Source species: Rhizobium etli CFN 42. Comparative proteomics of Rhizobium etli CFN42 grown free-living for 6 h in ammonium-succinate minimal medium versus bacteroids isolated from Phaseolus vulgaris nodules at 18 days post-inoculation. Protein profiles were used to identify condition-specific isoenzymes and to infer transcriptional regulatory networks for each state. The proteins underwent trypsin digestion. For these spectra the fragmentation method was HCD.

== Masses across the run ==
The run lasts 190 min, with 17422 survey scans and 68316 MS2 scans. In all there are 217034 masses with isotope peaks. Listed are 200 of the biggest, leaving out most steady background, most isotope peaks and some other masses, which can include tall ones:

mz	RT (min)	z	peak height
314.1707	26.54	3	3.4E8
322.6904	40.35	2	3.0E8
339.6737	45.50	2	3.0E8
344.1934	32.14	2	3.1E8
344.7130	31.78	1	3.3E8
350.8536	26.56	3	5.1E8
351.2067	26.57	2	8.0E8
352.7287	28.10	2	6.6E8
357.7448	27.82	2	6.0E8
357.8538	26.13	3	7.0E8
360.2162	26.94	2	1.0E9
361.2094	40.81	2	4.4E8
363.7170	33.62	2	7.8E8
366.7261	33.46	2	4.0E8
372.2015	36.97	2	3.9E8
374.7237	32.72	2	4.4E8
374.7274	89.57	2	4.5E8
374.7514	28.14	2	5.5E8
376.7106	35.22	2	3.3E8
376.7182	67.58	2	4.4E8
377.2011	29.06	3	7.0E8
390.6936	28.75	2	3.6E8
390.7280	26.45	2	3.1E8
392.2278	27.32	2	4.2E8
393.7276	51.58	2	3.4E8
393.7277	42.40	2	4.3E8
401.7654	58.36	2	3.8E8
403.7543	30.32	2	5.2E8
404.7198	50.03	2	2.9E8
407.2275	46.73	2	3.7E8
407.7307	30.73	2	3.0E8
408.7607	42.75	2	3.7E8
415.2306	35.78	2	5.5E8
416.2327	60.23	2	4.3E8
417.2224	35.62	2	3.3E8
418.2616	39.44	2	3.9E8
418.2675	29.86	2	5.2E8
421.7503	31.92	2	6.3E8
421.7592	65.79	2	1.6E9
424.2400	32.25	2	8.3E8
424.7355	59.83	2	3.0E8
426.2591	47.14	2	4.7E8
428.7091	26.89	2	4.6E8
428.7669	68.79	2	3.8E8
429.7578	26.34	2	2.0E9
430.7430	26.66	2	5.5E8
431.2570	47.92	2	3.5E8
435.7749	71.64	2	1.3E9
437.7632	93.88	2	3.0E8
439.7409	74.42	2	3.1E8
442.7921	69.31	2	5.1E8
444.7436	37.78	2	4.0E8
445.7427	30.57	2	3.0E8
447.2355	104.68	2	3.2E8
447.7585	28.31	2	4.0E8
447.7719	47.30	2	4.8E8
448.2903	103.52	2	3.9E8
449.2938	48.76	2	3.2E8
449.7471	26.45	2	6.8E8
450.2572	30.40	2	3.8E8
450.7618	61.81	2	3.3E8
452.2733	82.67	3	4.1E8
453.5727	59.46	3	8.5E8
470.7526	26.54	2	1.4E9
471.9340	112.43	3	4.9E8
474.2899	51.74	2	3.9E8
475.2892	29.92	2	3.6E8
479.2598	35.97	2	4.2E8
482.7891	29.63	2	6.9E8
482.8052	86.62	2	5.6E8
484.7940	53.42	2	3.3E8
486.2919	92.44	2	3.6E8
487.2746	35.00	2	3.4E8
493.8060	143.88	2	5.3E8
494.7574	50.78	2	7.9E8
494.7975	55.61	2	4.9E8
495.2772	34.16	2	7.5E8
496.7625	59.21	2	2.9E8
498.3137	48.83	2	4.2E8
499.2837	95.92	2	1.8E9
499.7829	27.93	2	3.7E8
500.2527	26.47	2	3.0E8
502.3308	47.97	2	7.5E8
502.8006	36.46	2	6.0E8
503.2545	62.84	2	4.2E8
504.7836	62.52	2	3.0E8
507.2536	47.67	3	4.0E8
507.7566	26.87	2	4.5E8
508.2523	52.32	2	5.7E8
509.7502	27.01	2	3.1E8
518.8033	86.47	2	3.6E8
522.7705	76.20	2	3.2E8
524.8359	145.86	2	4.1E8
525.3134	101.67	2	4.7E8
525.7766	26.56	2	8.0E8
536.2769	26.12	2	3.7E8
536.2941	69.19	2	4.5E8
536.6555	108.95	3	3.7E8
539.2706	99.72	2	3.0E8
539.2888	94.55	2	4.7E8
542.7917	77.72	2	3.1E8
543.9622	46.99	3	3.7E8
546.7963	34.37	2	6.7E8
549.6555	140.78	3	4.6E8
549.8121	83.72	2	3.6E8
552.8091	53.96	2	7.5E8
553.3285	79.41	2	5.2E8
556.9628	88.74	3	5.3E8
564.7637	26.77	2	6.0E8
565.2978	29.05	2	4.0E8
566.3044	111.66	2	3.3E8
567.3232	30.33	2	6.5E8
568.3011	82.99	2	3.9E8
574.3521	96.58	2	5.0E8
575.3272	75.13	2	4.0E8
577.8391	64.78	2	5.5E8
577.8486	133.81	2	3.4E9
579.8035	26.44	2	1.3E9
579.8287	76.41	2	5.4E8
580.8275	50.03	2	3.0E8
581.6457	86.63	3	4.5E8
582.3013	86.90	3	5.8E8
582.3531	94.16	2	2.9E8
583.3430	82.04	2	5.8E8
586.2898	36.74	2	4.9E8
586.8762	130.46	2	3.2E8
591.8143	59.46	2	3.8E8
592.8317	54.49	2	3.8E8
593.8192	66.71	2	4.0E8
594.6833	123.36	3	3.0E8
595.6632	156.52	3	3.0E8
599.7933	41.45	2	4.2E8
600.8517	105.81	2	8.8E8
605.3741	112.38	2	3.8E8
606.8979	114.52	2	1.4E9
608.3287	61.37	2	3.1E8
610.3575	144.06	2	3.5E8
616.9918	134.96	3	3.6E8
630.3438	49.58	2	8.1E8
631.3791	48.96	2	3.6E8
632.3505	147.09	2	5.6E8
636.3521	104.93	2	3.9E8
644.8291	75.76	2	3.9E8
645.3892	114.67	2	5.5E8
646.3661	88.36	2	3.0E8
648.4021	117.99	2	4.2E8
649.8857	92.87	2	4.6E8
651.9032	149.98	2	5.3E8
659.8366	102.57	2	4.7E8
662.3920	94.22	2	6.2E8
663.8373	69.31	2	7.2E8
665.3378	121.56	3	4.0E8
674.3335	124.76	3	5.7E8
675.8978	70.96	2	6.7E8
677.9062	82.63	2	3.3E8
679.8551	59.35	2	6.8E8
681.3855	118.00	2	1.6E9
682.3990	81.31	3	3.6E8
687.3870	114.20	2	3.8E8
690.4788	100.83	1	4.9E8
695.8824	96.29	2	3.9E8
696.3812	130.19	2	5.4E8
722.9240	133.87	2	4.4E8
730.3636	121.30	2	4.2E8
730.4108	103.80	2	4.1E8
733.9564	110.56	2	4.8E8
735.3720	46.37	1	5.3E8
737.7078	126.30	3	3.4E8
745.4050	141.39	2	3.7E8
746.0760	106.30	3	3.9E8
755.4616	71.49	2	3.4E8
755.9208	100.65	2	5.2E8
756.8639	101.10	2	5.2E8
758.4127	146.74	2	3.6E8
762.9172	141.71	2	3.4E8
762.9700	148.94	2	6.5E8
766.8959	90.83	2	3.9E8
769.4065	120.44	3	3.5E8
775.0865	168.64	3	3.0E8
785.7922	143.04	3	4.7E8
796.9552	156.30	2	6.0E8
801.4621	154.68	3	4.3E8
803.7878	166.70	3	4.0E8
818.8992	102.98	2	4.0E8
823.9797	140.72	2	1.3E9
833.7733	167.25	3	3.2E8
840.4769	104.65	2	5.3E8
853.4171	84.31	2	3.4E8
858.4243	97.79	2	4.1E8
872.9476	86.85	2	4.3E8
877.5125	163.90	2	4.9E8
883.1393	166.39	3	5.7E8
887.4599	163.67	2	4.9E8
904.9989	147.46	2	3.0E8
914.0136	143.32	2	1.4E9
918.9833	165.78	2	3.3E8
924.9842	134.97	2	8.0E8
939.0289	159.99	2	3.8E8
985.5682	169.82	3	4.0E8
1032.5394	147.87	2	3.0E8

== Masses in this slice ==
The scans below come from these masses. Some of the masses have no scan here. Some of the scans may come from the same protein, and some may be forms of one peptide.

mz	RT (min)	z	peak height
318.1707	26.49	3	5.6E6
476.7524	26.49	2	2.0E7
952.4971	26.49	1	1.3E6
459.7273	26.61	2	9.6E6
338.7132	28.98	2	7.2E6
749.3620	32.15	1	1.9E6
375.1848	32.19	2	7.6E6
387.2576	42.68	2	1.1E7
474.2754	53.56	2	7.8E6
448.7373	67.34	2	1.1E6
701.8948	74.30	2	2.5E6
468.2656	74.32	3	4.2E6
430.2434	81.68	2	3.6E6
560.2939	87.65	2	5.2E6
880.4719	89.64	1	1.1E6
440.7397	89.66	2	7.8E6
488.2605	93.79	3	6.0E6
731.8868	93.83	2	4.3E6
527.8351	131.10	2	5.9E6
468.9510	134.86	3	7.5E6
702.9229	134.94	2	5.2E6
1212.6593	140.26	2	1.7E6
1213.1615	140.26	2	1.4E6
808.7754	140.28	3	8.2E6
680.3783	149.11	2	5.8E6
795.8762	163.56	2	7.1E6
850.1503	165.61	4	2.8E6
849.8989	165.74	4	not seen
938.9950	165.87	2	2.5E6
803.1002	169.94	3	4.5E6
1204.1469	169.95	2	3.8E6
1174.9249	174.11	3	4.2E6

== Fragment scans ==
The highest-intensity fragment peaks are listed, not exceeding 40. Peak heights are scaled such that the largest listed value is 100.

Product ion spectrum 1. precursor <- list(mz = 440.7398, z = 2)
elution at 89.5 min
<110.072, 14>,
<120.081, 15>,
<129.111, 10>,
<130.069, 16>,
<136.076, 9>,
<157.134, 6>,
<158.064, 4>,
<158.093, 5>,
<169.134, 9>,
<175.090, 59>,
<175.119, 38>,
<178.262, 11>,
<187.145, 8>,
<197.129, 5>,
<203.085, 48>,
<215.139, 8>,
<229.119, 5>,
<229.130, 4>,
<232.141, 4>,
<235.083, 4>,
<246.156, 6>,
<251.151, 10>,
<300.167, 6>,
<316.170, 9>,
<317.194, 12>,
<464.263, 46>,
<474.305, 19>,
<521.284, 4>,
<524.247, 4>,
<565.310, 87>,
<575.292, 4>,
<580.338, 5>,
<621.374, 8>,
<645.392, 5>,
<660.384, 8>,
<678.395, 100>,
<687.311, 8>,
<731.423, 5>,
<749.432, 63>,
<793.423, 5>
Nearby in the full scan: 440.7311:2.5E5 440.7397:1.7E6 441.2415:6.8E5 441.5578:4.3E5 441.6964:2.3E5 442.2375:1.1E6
Annotated peaks: 175.119 (y1) | 246.156 (y2) | 317.194 (y3) | 464.263 (y4) | 565.310 (y5) | 678.395 (y6) | 749.432 (y7) | 203.085 (b2) | 316.170 (b3) | 158.093 (y1-NH3) | 229.130 (y2-NH3) | 300.167 (y3-NH3) | 660.384 (y6-H2O) | 731.423 (y7-H2O) | 175.090 (a2) | 187.145 (int LT-CO) | 197.129 (int LT-H2O) | 215.139 (int LT) | 120.081 (imm. F)
Possible sequences: {"MALTFAAR": "confident"}
Source protein: Methanol dehydrogenase regulator MoxR-like protein (RHE_CH03052, Q2K5R7)

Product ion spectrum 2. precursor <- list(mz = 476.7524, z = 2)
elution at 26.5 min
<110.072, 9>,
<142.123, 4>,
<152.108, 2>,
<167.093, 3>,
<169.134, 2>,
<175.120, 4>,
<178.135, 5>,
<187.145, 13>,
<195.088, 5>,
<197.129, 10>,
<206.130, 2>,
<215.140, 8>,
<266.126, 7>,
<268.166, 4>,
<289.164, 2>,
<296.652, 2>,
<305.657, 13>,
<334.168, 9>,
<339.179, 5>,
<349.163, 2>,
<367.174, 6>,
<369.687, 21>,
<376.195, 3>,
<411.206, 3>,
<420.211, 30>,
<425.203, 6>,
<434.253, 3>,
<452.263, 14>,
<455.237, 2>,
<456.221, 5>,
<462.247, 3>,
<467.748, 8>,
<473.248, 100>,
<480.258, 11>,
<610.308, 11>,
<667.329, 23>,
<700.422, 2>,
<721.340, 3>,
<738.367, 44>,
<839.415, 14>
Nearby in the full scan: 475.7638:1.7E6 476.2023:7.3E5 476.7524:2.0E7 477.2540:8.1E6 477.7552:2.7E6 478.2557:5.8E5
Annotated peaks: 175.120 (y1) | 289.164 (y2) | 376.195 (y3) | 473.248 (y4) | 610.308 (y5) | 305.657 (y5^2) | 667.329 (y6) | 334.168 (y6^2) | 738.367 (y7) | 369.687 (y7^2) | 839.415 (y8) | 420.211 (y8^2) | 215.140 (b2) | 480.258 (b5) | 455.237 (y4-H2O) | 456.221 (y4-NH3) | 296.652 (y5-H2O^2) | 721.340 (y7-NH3) | 411.206 (y8-H2O^2) | 197.129 (b2-H2O) | 268.166 (b3-H2O) | 462.247 (b5-H2O) | 187.145 (a2) | 452.263 (a5) | 467.748 (p-H2O^2) | 167.093 (int GH-CO) | 195.088 (int GH) | 266.126 (int AGH) | 367.174 (int TAGH) | 110.072 (imm. H)
Possible sequences: {"LTAGHPSNR": "confident"}
Source protein: Acetyltransferase protein (RHE_CH03767, Q2K3S0)

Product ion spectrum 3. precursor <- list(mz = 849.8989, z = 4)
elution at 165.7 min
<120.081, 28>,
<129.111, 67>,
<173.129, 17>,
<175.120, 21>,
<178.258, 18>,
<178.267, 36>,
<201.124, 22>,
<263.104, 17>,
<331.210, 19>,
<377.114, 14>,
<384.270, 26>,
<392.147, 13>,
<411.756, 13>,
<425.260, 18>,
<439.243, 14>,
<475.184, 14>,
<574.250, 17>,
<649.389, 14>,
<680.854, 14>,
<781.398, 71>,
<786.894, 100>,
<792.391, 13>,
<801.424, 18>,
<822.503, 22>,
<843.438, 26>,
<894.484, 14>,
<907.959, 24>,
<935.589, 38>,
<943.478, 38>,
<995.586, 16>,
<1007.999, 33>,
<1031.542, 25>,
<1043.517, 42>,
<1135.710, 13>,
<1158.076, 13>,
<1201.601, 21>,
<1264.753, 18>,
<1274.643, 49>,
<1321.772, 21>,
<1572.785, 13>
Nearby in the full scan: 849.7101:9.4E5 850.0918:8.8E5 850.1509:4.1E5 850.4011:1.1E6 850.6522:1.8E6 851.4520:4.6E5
Annotated peaks: 175.120 (y1) | 331.210 (y3) | 781.398 (y7) | 894.484 (y8) | 1031.542 (y9) | 680.854 (y12^2) | 1572.785 (y14) | 786.894 (y14^2) | 843.438 (y15^2) | 907.959 (y16^2) | 943.478 (y17^2) | 1007.999 (y18^2) | 1043.517 (y19^2) | 263.104 (b2) | 392.147 (b3) | 475.184 (b4-H2O) | 574.250 (b5-H2O) | 173.129 (int TV-CO) | 201.124 (int TV) | 377.114 (int TC[Carbamidomethyl]D) | 120.081 (imm. F)
Possible sequences: {"FDETVVMTC[Carbamidomethyl]DLAEAELPDTLDHLPTHDVGR": "probable"}
Source protein: Acetyltransferase protein (RHE_CH03767, Q2K3S0)

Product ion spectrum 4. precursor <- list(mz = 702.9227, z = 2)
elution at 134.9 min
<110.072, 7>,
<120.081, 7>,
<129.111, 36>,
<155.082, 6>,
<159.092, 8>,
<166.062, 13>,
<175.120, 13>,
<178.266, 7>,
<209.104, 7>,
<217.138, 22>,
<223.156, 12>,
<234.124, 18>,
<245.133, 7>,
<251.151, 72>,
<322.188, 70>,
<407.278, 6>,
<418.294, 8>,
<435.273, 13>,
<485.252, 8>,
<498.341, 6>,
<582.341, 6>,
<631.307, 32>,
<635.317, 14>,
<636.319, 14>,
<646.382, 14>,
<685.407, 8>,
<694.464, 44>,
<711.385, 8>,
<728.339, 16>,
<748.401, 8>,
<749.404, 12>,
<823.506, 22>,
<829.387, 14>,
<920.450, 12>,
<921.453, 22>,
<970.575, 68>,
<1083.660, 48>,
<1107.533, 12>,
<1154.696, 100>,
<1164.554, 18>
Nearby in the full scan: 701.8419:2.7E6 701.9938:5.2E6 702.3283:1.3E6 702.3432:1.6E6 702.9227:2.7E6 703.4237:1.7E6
Annotated peaks: 175.120 (y1) | 498.341 (y4) | 694.464 (y6) | 823.506 (y7) | 970.575 (y8) | 1083.660 (y9) | 1154.696 (y10) | 646.382 (y11^2) | 251.151 (b2) | 322.188 (b3) | 435.273 (b4) | 582.341 (b5) | 711.385 (b6) | 223.156 (a2) | 407.278 (a4) | 209.104 (int HA) | 110.072 (imm. H) | 120.081 (imm. F)
Possible sequences: {"LHAIFEPVPLIR": "confident"}
Source protein: Hypothetical conserved protein (RHE_PF00522, Q2JYC5)

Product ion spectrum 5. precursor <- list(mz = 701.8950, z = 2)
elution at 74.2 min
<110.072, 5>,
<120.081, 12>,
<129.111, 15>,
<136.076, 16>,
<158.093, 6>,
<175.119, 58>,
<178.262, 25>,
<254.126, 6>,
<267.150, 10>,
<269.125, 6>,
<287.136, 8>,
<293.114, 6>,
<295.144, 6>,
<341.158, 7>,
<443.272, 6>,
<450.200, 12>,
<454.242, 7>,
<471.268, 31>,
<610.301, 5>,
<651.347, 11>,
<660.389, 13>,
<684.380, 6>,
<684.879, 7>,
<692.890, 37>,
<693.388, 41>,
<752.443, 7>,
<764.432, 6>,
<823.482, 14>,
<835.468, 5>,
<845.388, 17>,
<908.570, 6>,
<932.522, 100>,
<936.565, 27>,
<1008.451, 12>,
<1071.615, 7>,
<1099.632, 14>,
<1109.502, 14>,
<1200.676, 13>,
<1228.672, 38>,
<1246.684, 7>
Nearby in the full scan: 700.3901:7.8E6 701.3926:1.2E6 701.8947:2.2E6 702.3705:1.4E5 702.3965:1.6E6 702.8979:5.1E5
Annotated peaks: 175.119 (y1) | 651.347 (y5) | 764.432 (y6) | 835.468 (y7) | 932.522 (y8) | 471.268 (b4) | 752.443 (b7) | 823.482 (b8) | 936.565 (b9) | 1099.632 (b10) | 1228.672 (b11) | 158.093 (y1-NH3) | 287.136 (y2-NH3) | 450.200 (y3-NH3) | 454.242 (b4-NH3) | 443.272 (a4) | 908.570 (a9) | 1200.676 (a11) | 692.890 (p-H2O^2) | 693.388 (p-NH3^2) | 293.114 (int YE) | 136.076 (imm. Y)
Possible sequences: {"LSNRPAIALYER": "possible", "ISNRPAIALYER": "possible"}
Mass alone cannot separate the I and L versions.
Source protein: Acetyltransferase protein (RHE_CH03767, Q2K3S0)

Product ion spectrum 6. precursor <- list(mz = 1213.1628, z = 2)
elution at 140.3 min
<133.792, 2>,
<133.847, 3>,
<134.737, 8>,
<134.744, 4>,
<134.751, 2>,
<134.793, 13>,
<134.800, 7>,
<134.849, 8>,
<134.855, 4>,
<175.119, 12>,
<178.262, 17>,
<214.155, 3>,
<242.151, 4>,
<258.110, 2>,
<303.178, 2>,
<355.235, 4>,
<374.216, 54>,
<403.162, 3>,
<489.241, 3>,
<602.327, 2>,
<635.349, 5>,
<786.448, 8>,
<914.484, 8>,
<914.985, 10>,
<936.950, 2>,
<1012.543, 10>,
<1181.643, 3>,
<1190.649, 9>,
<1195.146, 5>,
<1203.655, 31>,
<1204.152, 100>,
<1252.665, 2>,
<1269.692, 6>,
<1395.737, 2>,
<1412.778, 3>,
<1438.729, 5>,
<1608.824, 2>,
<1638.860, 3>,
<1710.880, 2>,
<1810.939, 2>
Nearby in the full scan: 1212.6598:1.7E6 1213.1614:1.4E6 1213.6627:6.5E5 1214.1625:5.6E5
Annotated peaks: 175.119 (y1) | 303.178 (y2) | 374.216 (y3) | 489.241 (y4) | 602.327 (y5) | 786.448 (y7) | 1012.543 (y9) | 1269.692 (y11) | 635.349 (y11^2) | 914.484 (y17^2) | 242.151 (b2) | 355.235 (b3) | 1412.778 (b13) | 1638.860 (b15) | 1252.665 (y11-NH3) | 1438.729 (y13-NH3) | 1608.824 (y15-NH3) | 1810.939 (y17-NH3) | 214.155 (a2) | 1203.655 (p-H2O^2) | 1204.152 (p-NH3^2) | 914.985 (y17^2 iso1)
Possible sequences: {"QILLETTGLGETRPEAIIDAQR selected as M+1": "confident"}
Source protein: Methanol dehydrogenase regulator MoxR-like protein (RHE_CH03052, Q2K5R7)

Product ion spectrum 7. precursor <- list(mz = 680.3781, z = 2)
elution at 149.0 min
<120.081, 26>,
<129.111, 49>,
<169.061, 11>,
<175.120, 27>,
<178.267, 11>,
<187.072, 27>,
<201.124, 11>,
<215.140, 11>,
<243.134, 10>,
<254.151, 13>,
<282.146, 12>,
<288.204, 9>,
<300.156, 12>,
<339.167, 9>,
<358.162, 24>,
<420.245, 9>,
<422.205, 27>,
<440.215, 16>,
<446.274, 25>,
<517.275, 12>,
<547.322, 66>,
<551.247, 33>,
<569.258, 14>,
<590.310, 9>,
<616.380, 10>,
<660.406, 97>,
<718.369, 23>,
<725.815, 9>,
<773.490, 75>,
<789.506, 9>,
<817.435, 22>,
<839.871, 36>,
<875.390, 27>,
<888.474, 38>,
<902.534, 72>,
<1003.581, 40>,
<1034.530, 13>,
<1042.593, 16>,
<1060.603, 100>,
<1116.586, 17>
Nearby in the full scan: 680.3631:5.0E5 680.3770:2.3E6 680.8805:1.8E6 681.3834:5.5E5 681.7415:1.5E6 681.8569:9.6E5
Annotated peaks: 175.120 (y1) | 288.204 (y2) | 446.274 (y4) | 547.322 (y5) | 660.406 (y6) | 773.490 (y7) | 902.534 (y8) | 1003.581 (y9) | 1060.603 (y10) | 187.072 (b2) | 300.156 (b3) | 1042.593 (y10-H2O) | 169.061 (b2-H2O) | 282.146 (b3-H2O) | 339.167 (b4-H2O) | 440.215 (b5-H2O) | 569.258 (b6-H2O) | 215.140 (int LT) | 243.134 (int EI)
Possible sequences: {"EGLGTEILTSALR": "confident"}
Source protein: Acetyltransferase protein (RHE_CH03767, Q2K3S0)

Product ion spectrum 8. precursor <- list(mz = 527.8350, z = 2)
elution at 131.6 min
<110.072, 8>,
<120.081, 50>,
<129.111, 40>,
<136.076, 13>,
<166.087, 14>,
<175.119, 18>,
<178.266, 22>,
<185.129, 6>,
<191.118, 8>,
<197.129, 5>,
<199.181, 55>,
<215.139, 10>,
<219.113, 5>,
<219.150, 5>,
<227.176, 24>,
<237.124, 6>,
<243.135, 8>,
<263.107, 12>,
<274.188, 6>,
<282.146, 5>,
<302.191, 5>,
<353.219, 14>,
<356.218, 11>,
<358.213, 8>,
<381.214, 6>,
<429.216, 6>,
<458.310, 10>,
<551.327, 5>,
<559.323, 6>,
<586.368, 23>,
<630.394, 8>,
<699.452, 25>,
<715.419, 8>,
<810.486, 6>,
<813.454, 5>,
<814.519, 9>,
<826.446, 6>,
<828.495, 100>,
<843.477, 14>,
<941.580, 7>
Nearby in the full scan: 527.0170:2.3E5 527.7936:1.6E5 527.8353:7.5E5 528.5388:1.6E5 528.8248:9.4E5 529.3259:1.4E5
Annotated peaks: 175.119 (y1) | 274.188 (y2) | 458.310 (y4) | 586.368 (y5) | 699.452 (y6) | 828.495 (y7) | 941.580 (y8) | 227.176 (b2) | 356.218 (b3) | 810.486 (y7-H2O) | 199.181 (a2) | 185.129 (int AL) | 215.139 (int IE-CO) | 243.135 (int IE)
Possible sequences: {"LIEIQALVR": "confident"}
Source protein: Methanol dehydrogenase regulator MoxR-like protein (RHE_CH03052, Q2K5R7)

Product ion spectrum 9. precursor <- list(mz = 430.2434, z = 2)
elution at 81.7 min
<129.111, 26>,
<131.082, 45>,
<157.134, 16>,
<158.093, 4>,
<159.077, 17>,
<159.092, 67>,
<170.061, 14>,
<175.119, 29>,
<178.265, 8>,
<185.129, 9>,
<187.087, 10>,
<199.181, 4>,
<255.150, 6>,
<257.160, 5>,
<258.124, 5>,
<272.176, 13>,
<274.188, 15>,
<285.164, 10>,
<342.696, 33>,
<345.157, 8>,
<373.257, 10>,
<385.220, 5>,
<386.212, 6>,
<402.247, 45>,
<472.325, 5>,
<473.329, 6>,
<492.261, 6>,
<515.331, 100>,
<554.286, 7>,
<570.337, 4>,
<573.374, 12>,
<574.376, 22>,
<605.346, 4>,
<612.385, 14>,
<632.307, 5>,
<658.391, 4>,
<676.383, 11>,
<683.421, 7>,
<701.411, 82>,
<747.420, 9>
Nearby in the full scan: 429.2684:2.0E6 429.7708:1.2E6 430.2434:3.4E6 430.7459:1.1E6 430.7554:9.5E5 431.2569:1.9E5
Annotated peaks: 175.119 (y1) | 274.188 (y2) | 402.247 (y3) | 515.331 (y4) | 701.411 (y5) | 159.077 (b2) | 345.157 (b3) | 158.093 (y1-NH3) | 257.160 (y2-NH3) | 385.220 (y3-NH3) | 342.696 (y5-NH3^2) | 131.082 (a2) | 258.124 (int AW) | 159.092 (imm. W)
Possible sequences: {"SAWLQVR": "confident"}
Source protein: Acetyltransferase protein (RHE_CH03767, Q2K3S0)

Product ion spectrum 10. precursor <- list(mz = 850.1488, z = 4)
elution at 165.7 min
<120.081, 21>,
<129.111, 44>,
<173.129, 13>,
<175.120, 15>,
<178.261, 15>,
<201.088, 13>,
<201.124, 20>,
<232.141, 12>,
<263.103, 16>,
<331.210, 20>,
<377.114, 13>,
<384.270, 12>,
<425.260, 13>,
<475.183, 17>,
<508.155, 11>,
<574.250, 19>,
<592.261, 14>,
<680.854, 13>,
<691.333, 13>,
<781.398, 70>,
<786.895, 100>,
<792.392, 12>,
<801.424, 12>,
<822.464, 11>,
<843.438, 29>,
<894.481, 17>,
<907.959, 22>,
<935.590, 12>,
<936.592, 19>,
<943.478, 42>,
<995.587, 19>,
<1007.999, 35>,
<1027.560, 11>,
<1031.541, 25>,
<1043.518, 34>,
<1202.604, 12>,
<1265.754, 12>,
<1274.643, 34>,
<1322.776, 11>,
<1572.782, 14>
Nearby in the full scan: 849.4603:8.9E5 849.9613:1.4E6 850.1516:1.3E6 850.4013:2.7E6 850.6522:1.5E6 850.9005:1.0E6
Annotated peaks: 175.120 (y1) | 232.141 (y2) | 331.210 (y3) | 781.398 (y7) | 894.481 (y8) | 1031.541 (y9) | 680.854 (y12^2) | 1572.782 (y14) | 786.895 (y14^2) | 843.438 (y15^2) | 907.959 (y16^2) | 943.478 (y17^2) | 1007.999 (y18^2) | 1043.518 (y19^2) | 263.103 (b2) | 592.261 (b5) | 691.333 (b6) | 475.183 (b4-H2O) | 574.250 (b5-H2O) | 173.129 (int TV-CO) | 201.088 (int AE) | 201.124 (int TV) | 377.114 (int TC[Carbamidomethyl]D) | 508.155 (int MTC[Carbamidomethyl]D) | 120.081 (imm. F)
Possible sequences: {"FDETVVMTC[Carbamidomethyl]DLAEAELPDTLDHLPTHDVGR selected as M+1": "confident"}
Source protein: Acetyltransferase protein (RHE_CH03767, Q2K3S0)

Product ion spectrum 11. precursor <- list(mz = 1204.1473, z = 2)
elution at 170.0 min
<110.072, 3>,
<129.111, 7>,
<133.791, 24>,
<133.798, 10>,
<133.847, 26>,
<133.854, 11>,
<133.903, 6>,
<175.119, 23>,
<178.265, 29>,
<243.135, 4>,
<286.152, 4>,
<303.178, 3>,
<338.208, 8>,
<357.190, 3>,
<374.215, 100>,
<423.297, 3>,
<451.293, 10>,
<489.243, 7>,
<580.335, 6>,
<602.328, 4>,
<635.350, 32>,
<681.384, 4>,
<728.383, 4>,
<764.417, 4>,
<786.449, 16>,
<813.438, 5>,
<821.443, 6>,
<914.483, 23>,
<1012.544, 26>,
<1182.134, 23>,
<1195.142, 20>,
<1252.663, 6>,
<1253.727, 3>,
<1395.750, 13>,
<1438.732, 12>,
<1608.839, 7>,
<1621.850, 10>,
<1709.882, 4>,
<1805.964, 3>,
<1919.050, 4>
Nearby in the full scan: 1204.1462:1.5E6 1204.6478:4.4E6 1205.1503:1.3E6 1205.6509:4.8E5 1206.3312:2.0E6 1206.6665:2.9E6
Annotated peaks: 175.119 (y1) | 303.178 (y2) | 374.215 (y3) | 489.243 (y4) | 602.328 (y5) | 786.449 (y7) | 1012.544 (y9) | 635.350 (y11^2) | 728.383 (y13^2) | 813.438 (y15^2) | 914.483 (y17^2) | 338.208 (b3) | 451.293 (b4) | 580.335 (b5) | 681.384 (b6) | 1395.750 (b13) | 1621.850 (b15) | 1805.964 (b17) | 1919.050 (b18) | 286.152 (y2-NH3) | 357.190 (y3-NH3) | 1252.663 (y11-NH3) | 1438.732 (y13-NH3) | 1608.839 (y15-NH3) | 1709.882 (y16-NH3) | 764.417 (b7-H2O) | 821.443 (b8-H2O) | 423.297 (a4) | 1195.142 (p-H2O^2) | 243.135 (int LE)
Possible sequences: {"[Gln->pyro-Glu]-QILLETTGLGETRPEAIIDAQR": "confident"}
Source protein: Methanol dehydrogenase regulator MoxR-like protein (RHE_CH03052, Q2K5R7)

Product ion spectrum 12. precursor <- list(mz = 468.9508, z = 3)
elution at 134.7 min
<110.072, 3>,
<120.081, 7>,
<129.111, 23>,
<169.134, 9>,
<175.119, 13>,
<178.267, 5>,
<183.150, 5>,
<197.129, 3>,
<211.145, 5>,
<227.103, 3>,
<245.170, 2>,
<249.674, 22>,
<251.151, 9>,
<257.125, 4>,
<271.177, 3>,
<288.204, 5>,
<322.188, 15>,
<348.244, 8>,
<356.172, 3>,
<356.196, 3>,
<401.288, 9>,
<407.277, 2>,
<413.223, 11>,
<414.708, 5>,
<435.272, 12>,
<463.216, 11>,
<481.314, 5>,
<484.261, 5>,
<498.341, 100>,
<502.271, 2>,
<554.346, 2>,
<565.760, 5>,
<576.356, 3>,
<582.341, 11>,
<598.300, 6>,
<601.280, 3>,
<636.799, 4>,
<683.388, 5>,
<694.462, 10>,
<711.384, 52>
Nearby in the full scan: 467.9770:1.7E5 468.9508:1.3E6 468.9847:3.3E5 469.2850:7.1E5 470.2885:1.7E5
The same neutral mass as scan 4, in a different charge state and at about the same time. Recurring here: scan 4's b2, b3, b4, b5, b6, y1, y4 and y6.
Annotated peaks: 175.119 (y1) | 288.204 (y2) | 401.288 (y3) | 498.341 (y4) | 249.674 (y4^2) | 694.462 (y6) | 251.151 (b2) | 322.188 (b3) | 435.272 (b4) | 582.341 (b5) | 711.384 (b6) | 356.196 (b6^2) | 271.177 (y2-NH3) | 481.314 (y4-NH3) | 407.277 (a4) | 554.346 (a5) | 683.388 (a6) | 169.134 (int PV-CO) | 183.150 (int PL-CO) | 197.129 (int PV) | 211.145 (int PL) | 227.103 (int EP) | 110.072 (imm. H) | 120.081 (imm. F)
Possible sequences: {"LHAIFEPVPLIR": "confident"}
Source protein: Hypothetical conserved protein (RHE_PF00522, Q2JYC5)

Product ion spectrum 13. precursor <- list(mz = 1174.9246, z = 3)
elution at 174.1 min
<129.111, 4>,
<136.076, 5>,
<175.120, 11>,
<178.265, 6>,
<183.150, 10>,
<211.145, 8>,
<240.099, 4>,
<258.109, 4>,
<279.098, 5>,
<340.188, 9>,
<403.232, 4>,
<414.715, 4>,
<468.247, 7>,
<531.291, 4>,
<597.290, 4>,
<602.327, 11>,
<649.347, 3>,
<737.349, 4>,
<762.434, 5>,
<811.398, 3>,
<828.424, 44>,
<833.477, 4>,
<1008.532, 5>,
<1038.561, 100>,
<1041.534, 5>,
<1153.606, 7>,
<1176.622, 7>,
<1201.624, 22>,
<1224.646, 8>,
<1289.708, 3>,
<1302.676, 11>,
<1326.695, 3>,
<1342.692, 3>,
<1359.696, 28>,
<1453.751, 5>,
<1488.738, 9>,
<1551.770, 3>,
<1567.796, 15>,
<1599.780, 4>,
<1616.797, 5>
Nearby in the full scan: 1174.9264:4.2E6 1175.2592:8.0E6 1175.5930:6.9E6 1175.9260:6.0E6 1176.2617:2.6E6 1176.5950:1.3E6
Annotated peaks: 175.120 (y1) | 403.232 (y3) | 531.291 (y4) | 602.327 (y5) | 828.424 (y7) | 414.715 (y7^2) | 1038.561 (y9) | 1201.624 (y10) | 1302.676 (y11) | 1359.696 (y12) | 1488.738 (y13) | 1616.797 (y14) | 279.098 (b2) | 1153.606 (b10) | 1224.646 (b11) | 1453.751 (b13) | 1567.796 (b14) | 811.398 (y7-NH3) | 1599.780 (y14-NH3) | 1551.770 (b28-H2O^2) | 183.150 (int LP-CO) | 211.145 (int LP) | 240.099 (int EQ-H2O) | 258.109 (int EQ) | 340.188 (int PLE) | 468.247 (int PLEQ) | 597.290 (int PLEQE) | 649.347 (int PAPFHV) | 136.076 (imm. Y)
Possible sequences: {"YDLPAPFHVLATQNPLEQEGTYPLPEAQLDR": "confident"}
Source protein: Methanol dehydrogenase regulator MoxR-like protein (RHE_CH03052, Q2K5R7)

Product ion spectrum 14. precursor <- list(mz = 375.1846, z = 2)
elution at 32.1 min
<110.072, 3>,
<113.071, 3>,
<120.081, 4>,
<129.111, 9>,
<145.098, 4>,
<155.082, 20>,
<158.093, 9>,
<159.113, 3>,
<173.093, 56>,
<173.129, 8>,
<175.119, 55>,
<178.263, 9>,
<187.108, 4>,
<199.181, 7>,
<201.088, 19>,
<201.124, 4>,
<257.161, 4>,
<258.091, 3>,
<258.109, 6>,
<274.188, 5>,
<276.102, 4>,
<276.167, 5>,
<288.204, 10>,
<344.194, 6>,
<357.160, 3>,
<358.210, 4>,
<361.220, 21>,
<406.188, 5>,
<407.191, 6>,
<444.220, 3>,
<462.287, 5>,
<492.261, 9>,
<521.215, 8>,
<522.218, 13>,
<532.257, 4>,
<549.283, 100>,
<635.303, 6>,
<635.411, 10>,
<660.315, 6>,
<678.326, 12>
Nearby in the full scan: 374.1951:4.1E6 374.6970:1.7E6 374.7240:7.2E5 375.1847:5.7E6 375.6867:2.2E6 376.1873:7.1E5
Annotated peaks: 175.119 (y1) | 274.188 (y2) | 361.220 (y3) | 492.261 (y4) | 549.283 (y5) | 678.326 (y6) | 201.088 (b2) | 258.109 (b3) | 158.093 (y1-NH3) | 257.161 (y2-NH3) | 344.194 (y3-NH3) | 532.257 (y5-NH3) | 660.315 (y6-H2O) | 173.093 (a2) | 159.113 (int SV-CO) | 187.108 (int SV) | 258.091 (int GMS-H2O) | 276.102 (int GMS)
Possible sequences: {"AEGMSVR": "confident"}
Source protein: Methanol dehydrogenase regulator MoxR-like protein (RHE_CH03052, Q2K5R7)

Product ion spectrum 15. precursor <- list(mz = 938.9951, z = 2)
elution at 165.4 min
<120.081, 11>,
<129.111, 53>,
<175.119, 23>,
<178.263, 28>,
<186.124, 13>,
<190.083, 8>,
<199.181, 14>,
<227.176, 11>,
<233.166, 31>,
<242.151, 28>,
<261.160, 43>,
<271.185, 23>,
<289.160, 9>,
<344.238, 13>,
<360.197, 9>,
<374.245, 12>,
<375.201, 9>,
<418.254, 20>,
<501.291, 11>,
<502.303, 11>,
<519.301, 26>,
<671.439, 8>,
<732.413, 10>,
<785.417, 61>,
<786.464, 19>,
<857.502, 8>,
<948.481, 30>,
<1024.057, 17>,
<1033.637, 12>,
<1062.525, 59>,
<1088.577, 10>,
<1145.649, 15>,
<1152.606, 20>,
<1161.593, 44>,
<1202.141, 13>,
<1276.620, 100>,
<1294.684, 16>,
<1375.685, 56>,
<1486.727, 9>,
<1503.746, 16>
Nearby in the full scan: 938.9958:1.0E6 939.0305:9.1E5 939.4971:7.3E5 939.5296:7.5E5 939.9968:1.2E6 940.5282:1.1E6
Annotated peaks: 175.119 (y1) | 375.201 (y3) | 785.417 (y7) | 948.481 (y8) | 1062.525 (y9) | 1161.593 (y10) | 1276.620 (y11) | 1375.685 (y12) | 1503.746 (y13) | 261.160 (b2) | 374.245 (b3) | 502.303 (b4) | 1486.727 (y13-NH3) | 233.166 (a2) | 199.181 (int LL-CO) | 227.176 (int LL) | 242.151 (int LQ) | 120.081 (imm. F)
Possible sequences: {"FLLQVDVNYPELAAER": "confident"}
Source protein: Methanol dehydrogenase regulator MoxR-like protein (RHE_CH03052, Q2K5R7)

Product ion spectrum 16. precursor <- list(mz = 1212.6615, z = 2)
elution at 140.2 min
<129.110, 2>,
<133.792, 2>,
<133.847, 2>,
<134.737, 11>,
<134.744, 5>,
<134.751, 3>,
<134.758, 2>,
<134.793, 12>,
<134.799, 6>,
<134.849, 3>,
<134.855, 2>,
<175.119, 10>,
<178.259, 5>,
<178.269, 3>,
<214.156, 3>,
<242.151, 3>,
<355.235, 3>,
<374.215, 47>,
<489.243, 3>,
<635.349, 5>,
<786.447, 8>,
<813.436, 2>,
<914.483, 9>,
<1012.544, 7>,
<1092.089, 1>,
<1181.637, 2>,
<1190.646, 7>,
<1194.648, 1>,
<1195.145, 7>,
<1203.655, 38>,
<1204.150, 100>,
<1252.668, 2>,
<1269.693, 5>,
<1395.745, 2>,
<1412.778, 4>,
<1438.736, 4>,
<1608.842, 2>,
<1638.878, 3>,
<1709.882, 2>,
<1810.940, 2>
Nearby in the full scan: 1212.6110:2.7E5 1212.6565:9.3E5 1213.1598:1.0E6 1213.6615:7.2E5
Against scan 11, the neutral mass is about 17.03 Da heavier. The peaks in common include scan 11's y1, y3, y4, y7, y9, y11^2, y15^2 and y17^2. Shifted by that mass: scan 11's b3 to 355.235, b13 to 1412.778, b15 to 1638.878.
Annotated peaks: 175.119 (y1) | 374.215 (y3) | 489.243 (y4) | 786.447 (y7) | 1012.544 (y9) | 1269.693 (y11) | 635.349 (y11^2) | 813.436 (y15^2) | 914.483 (y17^2) | 1092.089 (y20^2) | 242.151 (b2) | 355.235 (b3) | 1412.778 (b13) | 1638.878 (b15) | 1252.668 (y11-NH3) | 1438.736 (y13-NH3) | 1608.842 (y15-NH3) | 1810.940 (y17-NH3) | 1395.745 (b13-NH3) | 214.156 (a2) | 1203.655 (p-H2O^2) | 1204.150 (p-NH3^2)
Possible sequences: {"QILLETTGLGETRPEAIIDAQR": "confident"}
Source protein: Methanol dehydrogenase regulator MoxR-like protein (RHE_CH03052, Q2K5R7)

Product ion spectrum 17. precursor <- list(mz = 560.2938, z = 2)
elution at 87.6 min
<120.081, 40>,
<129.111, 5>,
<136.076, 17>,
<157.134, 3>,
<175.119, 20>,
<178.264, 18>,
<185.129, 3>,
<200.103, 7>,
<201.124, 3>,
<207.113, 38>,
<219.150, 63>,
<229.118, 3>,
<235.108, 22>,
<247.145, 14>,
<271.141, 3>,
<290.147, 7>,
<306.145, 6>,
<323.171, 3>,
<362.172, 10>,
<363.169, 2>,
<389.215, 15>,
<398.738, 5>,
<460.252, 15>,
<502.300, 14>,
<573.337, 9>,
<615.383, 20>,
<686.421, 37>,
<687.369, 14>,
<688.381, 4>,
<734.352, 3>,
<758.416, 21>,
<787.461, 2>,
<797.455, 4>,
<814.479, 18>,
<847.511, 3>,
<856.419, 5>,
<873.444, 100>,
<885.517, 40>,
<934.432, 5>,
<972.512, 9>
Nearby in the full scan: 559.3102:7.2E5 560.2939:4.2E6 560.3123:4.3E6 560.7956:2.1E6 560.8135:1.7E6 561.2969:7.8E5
Annotated peaks: 175.119 (y1) | 290.147 (y2) | 389.215 (y3) | 460.252 (y4) | 573.337 (y5) | 758.416 (y7) | 873.444 (y8) | 972.512 (y9) | 247.145 (b2) | 362.172 (b3) | 856.419 (y8-NH3) | 219.150 (a2) | 157.134 (int LA-CO) | 185.129 (int LA) | 120.081 (imm. F)
Possible sequences: {"FVDANLAVDR": "confident"}
Source protein: Acetyltransferase protein (RHE_CH03767, Q2K3S0)
Probable co-eluting peptide: AYAQALIVDR, 2+, precursor 560.31. Ions: 235.108 (b2) | 306.145 (b3) | 502.300 (y4) | 615.383 (y5) | 686.421 (y6) | 814.479 (y7) | 885.517 (y8)

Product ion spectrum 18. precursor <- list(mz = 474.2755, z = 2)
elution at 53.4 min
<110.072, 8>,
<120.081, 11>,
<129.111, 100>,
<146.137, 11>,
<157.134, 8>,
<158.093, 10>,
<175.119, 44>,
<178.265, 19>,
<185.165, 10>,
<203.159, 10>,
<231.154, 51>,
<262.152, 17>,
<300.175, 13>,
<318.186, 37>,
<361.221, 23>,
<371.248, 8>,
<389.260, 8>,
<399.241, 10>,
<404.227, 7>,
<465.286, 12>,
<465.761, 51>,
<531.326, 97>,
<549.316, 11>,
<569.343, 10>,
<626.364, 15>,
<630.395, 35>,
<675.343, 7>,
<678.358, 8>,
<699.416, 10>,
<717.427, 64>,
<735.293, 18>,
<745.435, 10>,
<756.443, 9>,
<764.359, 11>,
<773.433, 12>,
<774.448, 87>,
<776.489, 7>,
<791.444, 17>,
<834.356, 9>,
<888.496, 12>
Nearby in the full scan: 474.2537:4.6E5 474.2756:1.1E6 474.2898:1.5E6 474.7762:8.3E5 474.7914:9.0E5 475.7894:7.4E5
Annotated peaks: 175.119 (y1) | 549.316 (y5) | 678.358 (y6) | 791.444 (y7) | 569.343 (b5) | 626.364 (b6) | 773.433 (b7) | 158.093 (y1-NH3) | 745.435 (a7) | 465.761 (p-NH3^2) | 120.081 (imm. F)
Possible sequences: {"RLEAVGFR": "confident"}
Source protein: Acetyltransferase protein (RHE_CH03767, Q2K3S0)

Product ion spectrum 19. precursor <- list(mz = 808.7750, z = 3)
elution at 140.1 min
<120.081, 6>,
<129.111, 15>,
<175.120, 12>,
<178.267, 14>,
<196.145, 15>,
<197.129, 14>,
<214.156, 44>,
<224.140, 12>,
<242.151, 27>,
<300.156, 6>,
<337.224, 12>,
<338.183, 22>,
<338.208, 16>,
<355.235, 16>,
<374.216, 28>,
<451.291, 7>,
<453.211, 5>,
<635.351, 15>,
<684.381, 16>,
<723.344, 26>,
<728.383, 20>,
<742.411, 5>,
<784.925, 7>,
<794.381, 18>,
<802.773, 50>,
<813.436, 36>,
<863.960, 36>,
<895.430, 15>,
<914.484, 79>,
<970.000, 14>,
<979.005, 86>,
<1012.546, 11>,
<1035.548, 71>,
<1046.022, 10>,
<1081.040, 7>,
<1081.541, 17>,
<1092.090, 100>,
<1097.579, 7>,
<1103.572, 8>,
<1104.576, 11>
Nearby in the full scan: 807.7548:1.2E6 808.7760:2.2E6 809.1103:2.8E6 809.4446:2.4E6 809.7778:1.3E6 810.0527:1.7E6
Same neutral mass as scan 16, at another charge and at about the same time. Recurring here: that scan's b3, y1, y3, y9, y11^2, y15^2, y17^2 and y20^2.
Annotated peaks: 175.120 (y1) | 374.216 (y3) | 1012.546 (y9) | 635.351 (y11^2) | 728.383 (y13^2) | 784.925 (y14^2) | 813.436 (y15^2) | 863.960 (y16^2) | 914.484 (y17^2) | 979.005 (y18^2) | 1035.548 (y19^2) | 1092.090 (y20^2) | 242.151 (b2) | 355.235 (b3) | 970.000 (y18-H2O^2) | 224.140 (b2-H2O) | 337.224 (b3-H2O) | 338.208 (b3-NH3) | 451.291 (b4-NH3) | 214.156 (a2) | 802.773 (p-H2O^3) | 300.156 (int LGE)
Possible sequences: {"QILLETTGLGETRPEAIIDAQR": "confident"}
Source protein: Methanol dehydrogenase regulator MoxR-like protein (RHE_CH03052, Q2K5R7)

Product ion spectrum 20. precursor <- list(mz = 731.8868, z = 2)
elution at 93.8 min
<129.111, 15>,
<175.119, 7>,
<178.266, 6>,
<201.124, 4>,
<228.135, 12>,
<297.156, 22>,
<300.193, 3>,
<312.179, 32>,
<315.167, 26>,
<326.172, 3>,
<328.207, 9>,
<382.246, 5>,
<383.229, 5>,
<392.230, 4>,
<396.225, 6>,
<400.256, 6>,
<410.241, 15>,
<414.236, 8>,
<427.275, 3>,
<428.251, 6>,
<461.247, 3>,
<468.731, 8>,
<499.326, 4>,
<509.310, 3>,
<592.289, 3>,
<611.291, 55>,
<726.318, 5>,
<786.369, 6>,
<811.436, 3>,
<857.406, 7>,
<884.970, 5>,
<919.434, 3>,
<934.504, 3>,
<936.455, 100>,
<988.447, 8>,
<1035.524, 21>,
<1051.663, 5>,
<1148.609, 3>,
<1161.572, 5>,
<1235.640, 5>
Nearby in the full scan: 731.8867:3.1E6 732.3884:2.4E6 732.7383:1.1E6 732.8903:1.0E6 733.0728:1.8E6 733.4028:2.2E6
Annotated peaks: 175.119 (y1) | 312.179 (y2) | 611.291 (y5) | 726.318 (y6) | 936.455 (y8) | 468.731 (y8^2) | 1035.524 (y9) | 1148.609 (y10) | 1235.640 (y11) | 228.135 (b2) | 315.167 (b3) | 428.251 (b4) | 919.434 (y8-NH3) | 297.156 (b3-H2O) | 410.241 (b4-H2O) | 509.310 (b5-H2O) | 400.256 (a4) | 201.124 (int SI) | 300.193 (int SIV) | 326.172 (int PLD) | 414.236 (int NSIV)
Possible sequences: {"LNSIVPLDPSDHR": "confident"}
Source protein: Acetyltransferase protein (RHE_CH03767, Q2K3S0)

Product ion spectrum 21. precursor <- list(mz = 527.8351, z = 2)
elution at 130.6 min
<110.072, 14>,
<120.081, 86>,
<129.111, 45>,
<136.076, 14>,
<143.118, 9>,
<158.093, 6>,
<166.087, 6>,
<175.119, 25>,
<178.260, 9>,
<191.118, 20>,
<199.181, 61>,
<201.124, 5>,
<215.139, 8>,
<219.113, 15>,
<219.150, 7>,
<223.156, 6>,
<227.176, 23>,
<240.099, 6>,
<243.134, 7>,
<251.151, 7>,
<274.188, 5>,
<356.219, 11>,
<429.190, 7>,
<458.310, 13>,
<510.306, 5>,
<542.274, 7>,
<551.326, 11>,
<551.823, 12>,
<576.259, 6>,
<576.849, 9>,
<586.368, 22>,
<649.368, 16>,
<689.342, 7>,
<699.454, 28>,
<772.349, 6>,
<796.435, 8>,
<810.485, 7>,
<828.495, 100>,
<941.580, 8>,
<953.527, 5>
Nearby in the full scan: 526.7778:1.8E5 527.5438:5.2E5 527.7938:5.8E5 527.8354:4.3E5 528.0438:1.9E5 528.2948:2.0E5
Same precursor as scan 8. Recurring here: scan 8's b3, y1, y2, y4, y5, y6, y7 and y8.
Annotated peaks: 175.119 (y1) | 274.188 (y2) | 458.310 (y4) | 586.368 (y5) | 699.454 (y6) | 828.495 (y7) | 941.580 (y8) | 227.176 (b2) | 356.219 (b3) | 158.093 (y1-NH3) | 810.485 (y7-H2O) | 199.181 (a2) | 215.139 (int IE-CO) | 243.134 (int IE)
Possible sequences: {"LIEIQALVR": "confident"}
Source protein: Methanol dehydrogenase regulator MoxR-like protein (RHE_CH03052, Q2K5R7)

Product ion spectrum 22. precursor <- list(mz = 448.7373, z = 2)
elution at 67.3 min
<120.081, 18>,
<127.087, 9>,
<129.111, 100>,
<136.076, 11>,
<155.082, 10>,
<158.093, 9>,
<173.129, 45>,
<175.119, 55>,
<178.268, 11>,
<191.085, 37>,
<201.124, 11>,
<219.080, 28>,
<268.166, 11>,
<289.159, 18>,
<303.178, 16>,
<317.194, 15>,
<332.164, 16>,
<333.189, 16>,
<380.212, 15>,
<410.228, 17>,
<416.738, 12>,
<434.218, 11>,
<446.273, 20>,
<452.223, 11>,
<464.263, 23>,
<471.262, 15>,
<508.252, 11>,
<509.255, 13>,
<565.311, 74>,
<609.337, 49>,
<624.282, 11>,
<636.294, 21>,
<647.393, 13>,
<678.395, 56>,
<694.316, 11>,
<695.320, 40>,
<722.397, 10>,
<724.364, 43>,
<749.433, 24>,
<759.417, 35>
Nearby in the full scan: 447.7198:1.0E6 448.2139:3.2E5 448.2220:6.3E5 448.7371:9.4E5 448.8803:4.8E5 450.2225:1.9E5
Relative to scan 1, this peptide measures about 16.00 Da heavier. The peaks in common include scan 1's y1, y3, y4, y5, y6 and y7. Shifted by that mass: scan 1's b2 to 219.080, b3 to 332.164.
Annotated peaks: 175.119 (y1) | 317.194 (y3) | 464.263 (y4) | 565.311 (y5) | 678.395 (y6) | 749.433 (y7) | 219.080 (b2) | 332.164 (b3) | 158.093 (y1-NH3) | 155.082 (b2-CH4SO) | 268.166 (b3-CH4SO) | 191.085 (a2) | 416.738 (p-CH4SO^2) | 120.081 (imm. F)
Possible sequences: {"M[Oxidation]ALTFAAR": "confident"}
Source protein: Methanol dehydrogenase regulator MoxR-like protein (RHE_CH03052, Q2K5R7)

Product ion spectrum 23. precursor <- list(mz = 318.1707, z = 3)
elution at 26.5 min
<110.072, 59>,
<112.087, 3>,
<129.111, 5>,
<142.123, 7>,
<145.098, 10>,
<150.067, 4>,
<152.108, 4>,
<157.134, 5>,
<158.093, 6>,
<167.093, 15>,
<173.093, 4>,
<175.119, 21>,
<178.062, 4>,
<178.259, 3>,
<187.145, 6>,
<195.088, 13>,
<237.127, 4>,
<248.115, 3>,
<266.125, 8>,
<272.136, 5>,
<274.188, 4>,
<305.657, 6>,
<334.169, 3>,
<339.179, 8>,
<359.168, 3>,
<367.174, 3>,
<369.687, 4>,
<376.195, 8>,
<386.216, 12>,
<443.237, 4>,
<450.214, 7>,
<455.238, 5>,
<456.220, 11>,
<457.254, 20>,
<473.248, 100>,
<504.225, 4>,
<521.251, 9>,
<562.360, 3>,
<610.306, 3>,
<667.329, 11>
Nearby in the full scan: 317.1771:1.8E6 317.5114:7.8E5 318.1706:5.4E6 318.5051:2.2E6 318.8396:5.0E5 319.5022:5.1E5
The same neutral mass as scan 2, in a different charge state and at about the same time. The peaks in common include that scan's y1, y3, y4, y5, y5^2, y6, y6^2 and y7^2.
Annotated peaks: 175.119 (y1) | 376.195 (y3) | 473.248 (y4) | 237.127 (y4^2) | 610.306 (y5) | 305.657 (y5^2) | 667.329 (y6) | 334.169 (y6^2) | 369.687 (y7^2) | 158.093 (y1-NH3) | 272.136 (y2-NH3) | 359.168 (y3-NH3) | 455.238 (y4-H2O) | 456.220 (y4-NH3) | 187.145 (a2) | 145.098 (int TA-CO) | 167.093 (int GH-CO) | 173.093 (int TA) | 195.088 (int GH) | 266.125 (int AGH) | 367.174 (int TAGH) | 110.072 (imm. H) | 112.087 (imm. R-NH3)
Possible sequences: {"LTAGHPSNR": "confident"}
Source protein: Acetyltransferase protein (RHE_CH03767, Q2K3S0)

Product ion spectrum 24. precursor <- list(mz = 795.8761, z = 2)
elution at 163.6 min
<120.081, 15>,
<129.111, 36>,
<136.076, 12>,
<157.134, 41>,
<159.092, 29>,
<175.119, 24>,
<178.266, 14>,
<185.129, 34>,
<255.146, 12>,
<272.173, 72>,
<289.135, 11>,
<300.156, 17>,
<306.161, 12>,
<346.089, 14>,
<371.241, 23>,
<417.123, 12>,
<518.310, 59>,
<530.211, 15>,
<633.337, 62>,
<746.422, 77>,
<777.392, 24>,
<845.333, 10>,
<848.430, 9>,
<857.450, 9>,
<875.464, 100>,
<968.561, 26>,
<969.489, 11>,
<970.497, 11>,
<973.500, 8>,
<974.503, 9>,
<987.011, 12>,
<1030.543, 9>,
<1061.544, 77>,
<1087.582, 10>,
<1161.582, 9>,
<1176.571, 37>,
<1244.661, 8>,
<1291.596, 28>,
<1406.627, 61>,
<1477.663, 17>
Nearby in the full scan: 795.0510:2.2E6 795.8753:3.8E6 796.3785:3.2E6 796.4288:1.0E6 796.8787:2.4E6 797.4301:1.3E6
Annotated peaks: 175.119 (y1) | 272.173 (y2) | 371.241 (y3) | 518.310 (y4) | 633.337 (y5) | 746.422 (y6) | 875.464 (y7) | 1061.544 (y8) | 1176.571 (y9) | 1291.596 (y10) | 1406.627 (y11) | 1477.663 (y12) | 185.129 (b2) | 300.156 (b3) | 530.211 (b5) | 845.333 (b7) | 255.146 (y2-NH3) | 857.450 (y7-H2O) | 157.134 (a2) | 346.089 (int DDD) | 417.123 (int ADDD) | 120.081 (imm. F) | 159.092 (imm. W)
Possible sequences: {"LADDDWEIDFVPR": "confident"}
Source protein: Hypothetical conserved protein (RHE_PF00522, Q2JYC5)

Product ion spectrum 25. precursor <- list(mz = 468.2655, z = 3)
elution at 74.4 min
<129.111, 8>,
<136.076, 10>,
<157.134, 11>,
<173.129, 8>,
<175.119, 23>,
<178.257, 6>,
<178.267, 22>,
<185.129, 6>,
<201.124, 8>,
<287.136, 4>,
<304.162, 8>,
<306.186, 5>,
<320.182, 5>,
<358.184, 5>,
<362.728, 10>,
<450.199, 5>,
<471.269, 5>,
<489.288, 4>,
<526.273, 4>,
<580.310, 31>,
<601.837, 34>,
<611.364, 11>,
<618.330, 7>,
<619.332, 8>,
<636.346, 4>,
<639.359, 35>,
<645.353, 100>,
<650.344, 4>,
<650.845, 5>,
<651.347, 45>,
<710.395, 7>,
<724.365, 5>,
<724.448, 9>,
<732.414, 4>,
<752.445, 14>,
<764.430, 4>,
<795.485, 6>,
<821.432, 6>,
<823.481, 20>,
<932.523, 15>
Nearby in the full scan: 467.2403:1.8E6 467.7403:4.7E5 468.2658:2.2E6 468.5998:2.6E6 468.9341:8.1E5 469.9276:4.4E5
Annotated peaks: 175.119 (y1) | 304.162 (y2) | 580.310 (y4) | 651.347 (y5) | 764.430 (y6) | 932.523 (y8) | 601.837 (y10^2) | 645.353 (y11^2) | 201.124 (b2) | 471.269 (b4) | 639.359 (b6) | 320.182 (b6^2) | 752.445 (b7) | 823.481 (b8) | 287.136 (y2-NH3) | 450.199 (y3-NH3) | 636.346 (y11-H2O^2) | 173.129 (a2) | 611.364 (a6) | 724.448 (a7) | 795.485 (a8) | 157.134 (int AI-CO) | 185.129 (int AI) | 358.184 (int SNR) | 136.076 (imm. Y)
Possible sequences: {"LSNRPAIALYER": "possible", "ISNRPAIALYER": "possible"}
Mass alone cannot separate the I and L versions.
Source protein: Acetyltransferase protein (RHE_CH03767, Q2K3S0)

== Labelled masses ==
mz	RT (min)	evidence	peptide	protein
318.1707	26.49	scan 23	LTAGHPSNR	Acetyltransferase protein (Q2K3S0)
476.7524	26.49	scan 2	LTAGHPSNR	Acetyltransferase protein (Q2K3S0)
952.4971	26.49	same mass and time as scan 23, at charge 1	LTAGHPSNR	Acetyltransferase protein (Q2K3S0)
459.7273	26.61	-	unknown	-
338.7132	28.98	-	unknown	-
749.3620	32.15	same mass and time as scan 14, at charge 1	AEGMSVR	Methanol dehydrogenase regulator MoxR-like protein (Q2K5R7)
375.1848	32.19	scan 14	AEGMSVR	Methanol dehydrogenase regulator MoxR-like protein (Q2K5R7)
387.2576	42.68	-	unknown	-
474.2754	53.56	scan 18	RLEAVGFR	Acetyltransferase protein (Q2K3S0)
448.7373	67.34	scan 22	M[Oxidation]ALTFAAR	Methanol dehydrogenase regulator MoxR-like protein (Q2K5R7)
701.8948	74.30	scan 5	LSNRPAIALYER (I or L uncertain)	Acetyltransferase protein (Q2K3S0)
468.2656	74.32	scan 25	LSNRPAIALYER (I or L uncertain)	Acetyltransferase protein (Q2K3S0)
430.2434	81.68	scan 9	SAWLQVR	Acetyltransferase protein (Q2K3S0)
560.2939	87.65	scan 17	FVDANLAVDR	Acetyltransferase protein (Q2K3S0)
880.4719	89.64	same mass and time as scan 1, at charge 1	MALTFAAR	Methanol dehydrogenase regulator MoxR-like protein (Q2K5R7)
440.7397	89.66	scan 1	MALTFAAR	Methanol dehydrogenase regulator MoxR-like protein (Q2K5R7)
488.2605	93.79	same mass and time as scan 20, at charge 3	LNSIVPLDPSDHR	Acetyltransferase protein (Q2K3S0)
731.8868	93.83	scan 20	LNSIVPLDPSDHR	Acetyltransferase protein (Q2K3S0)
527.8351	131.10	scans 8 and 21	LIEIQALVR	Methanol dehydrogenase regulator MoxR-like protein (Q2K5R7)
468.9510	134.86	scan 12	LHAIFEPVPLIR	Hypothetical conserved protein (Q2JYC5)
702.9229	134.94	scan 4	LHAIFEPVPLIR	Hypothetical conserved protein (Q2JYC5)
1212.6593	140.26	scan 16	QILLETTGLGETRPEAIIDAQR	Methanol dehydrogenase regulator MoxR-like protein (Q2K5R7)
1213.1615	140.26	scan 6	QILLETTGLGETRPEAIIDAQR selected as M+1	Methanol dehydrogenase regulator MoxR-like protein (Q2K5R7)
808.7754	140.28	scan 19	QILLETTGLGETRPEAIIDAQR	Methanol dehydrogenase regulator MoxR-like protein (Q2K5R7)
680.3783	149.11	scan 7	EGLGTEILTSALR	Acetyltransferase protein (Q2K3S0)
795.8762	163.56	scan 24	LADDDWEIDFVPR	Hypothetical conserved protein (Q2JYC5)
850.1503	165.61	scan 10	FDETVVMTC[Carbamidomethyl]DLAEAELPDTLDHLPTHDVGR selected as M+1	Acetyltransferase protein (Q2K3S0)
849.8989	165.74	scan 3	FDETVVMTC[Carbamidomethyl]DLAEAELPDTLDHLPTHDVGR	Acetyltransferase protein (Q2K3S0)
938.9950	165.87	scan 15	FLLQVDVNYPELAAER	Methanol dehydrogenase regulator MoxR-like protein (Q2K5R7)
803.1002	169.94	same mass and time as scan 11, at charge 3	[Gln->pyro-Glu]-QILLETTGLGETRPEAIIDAQR	Methanol dehydrogenase regulator MoxR-like protein (Q2K5R7)
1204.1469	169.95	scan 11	[Gln->pyro-Glu]-QILLETTGLGETRPEAIIDAQR	Methanol dehydrogenase regulator MoxR-like protein (Q2K5R7)
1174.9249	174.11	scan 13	YDLPAPFHVLATQNPLEQEGTYPLPEAQLDR	Methanol dehydrogenase regulator MoxR-like protein (Q2K5R7)

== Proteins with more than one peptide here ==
- Scans 1, 6, 8, 11, 13, 14, 15, 16, 19, 21 and 22: 6 peptides of Methanol dehydrogenase regulator MoxR-like protein (RHE_CH03052, Q2K5R7). These scans cover residues 154-231 and 308-322 of its 334 residues.
- Scans 2, 3, 5, 7, 9, 10, 17, 18, 20, 23 and 25: 8 peptides of Acetyltransferase protein (RHE_CH03767, Q2K3S0). These scans cover residues 25-32, 49-70, 114-153, 212-224 and 233-251 of its 268 residues.
- Scans 4, 12 and 24: 2 peptides of Hypothetical conserved protein (RHE_PF00522, Q2JYC5). These scans cover residues 38-49 and 63-75 of its 176 residues.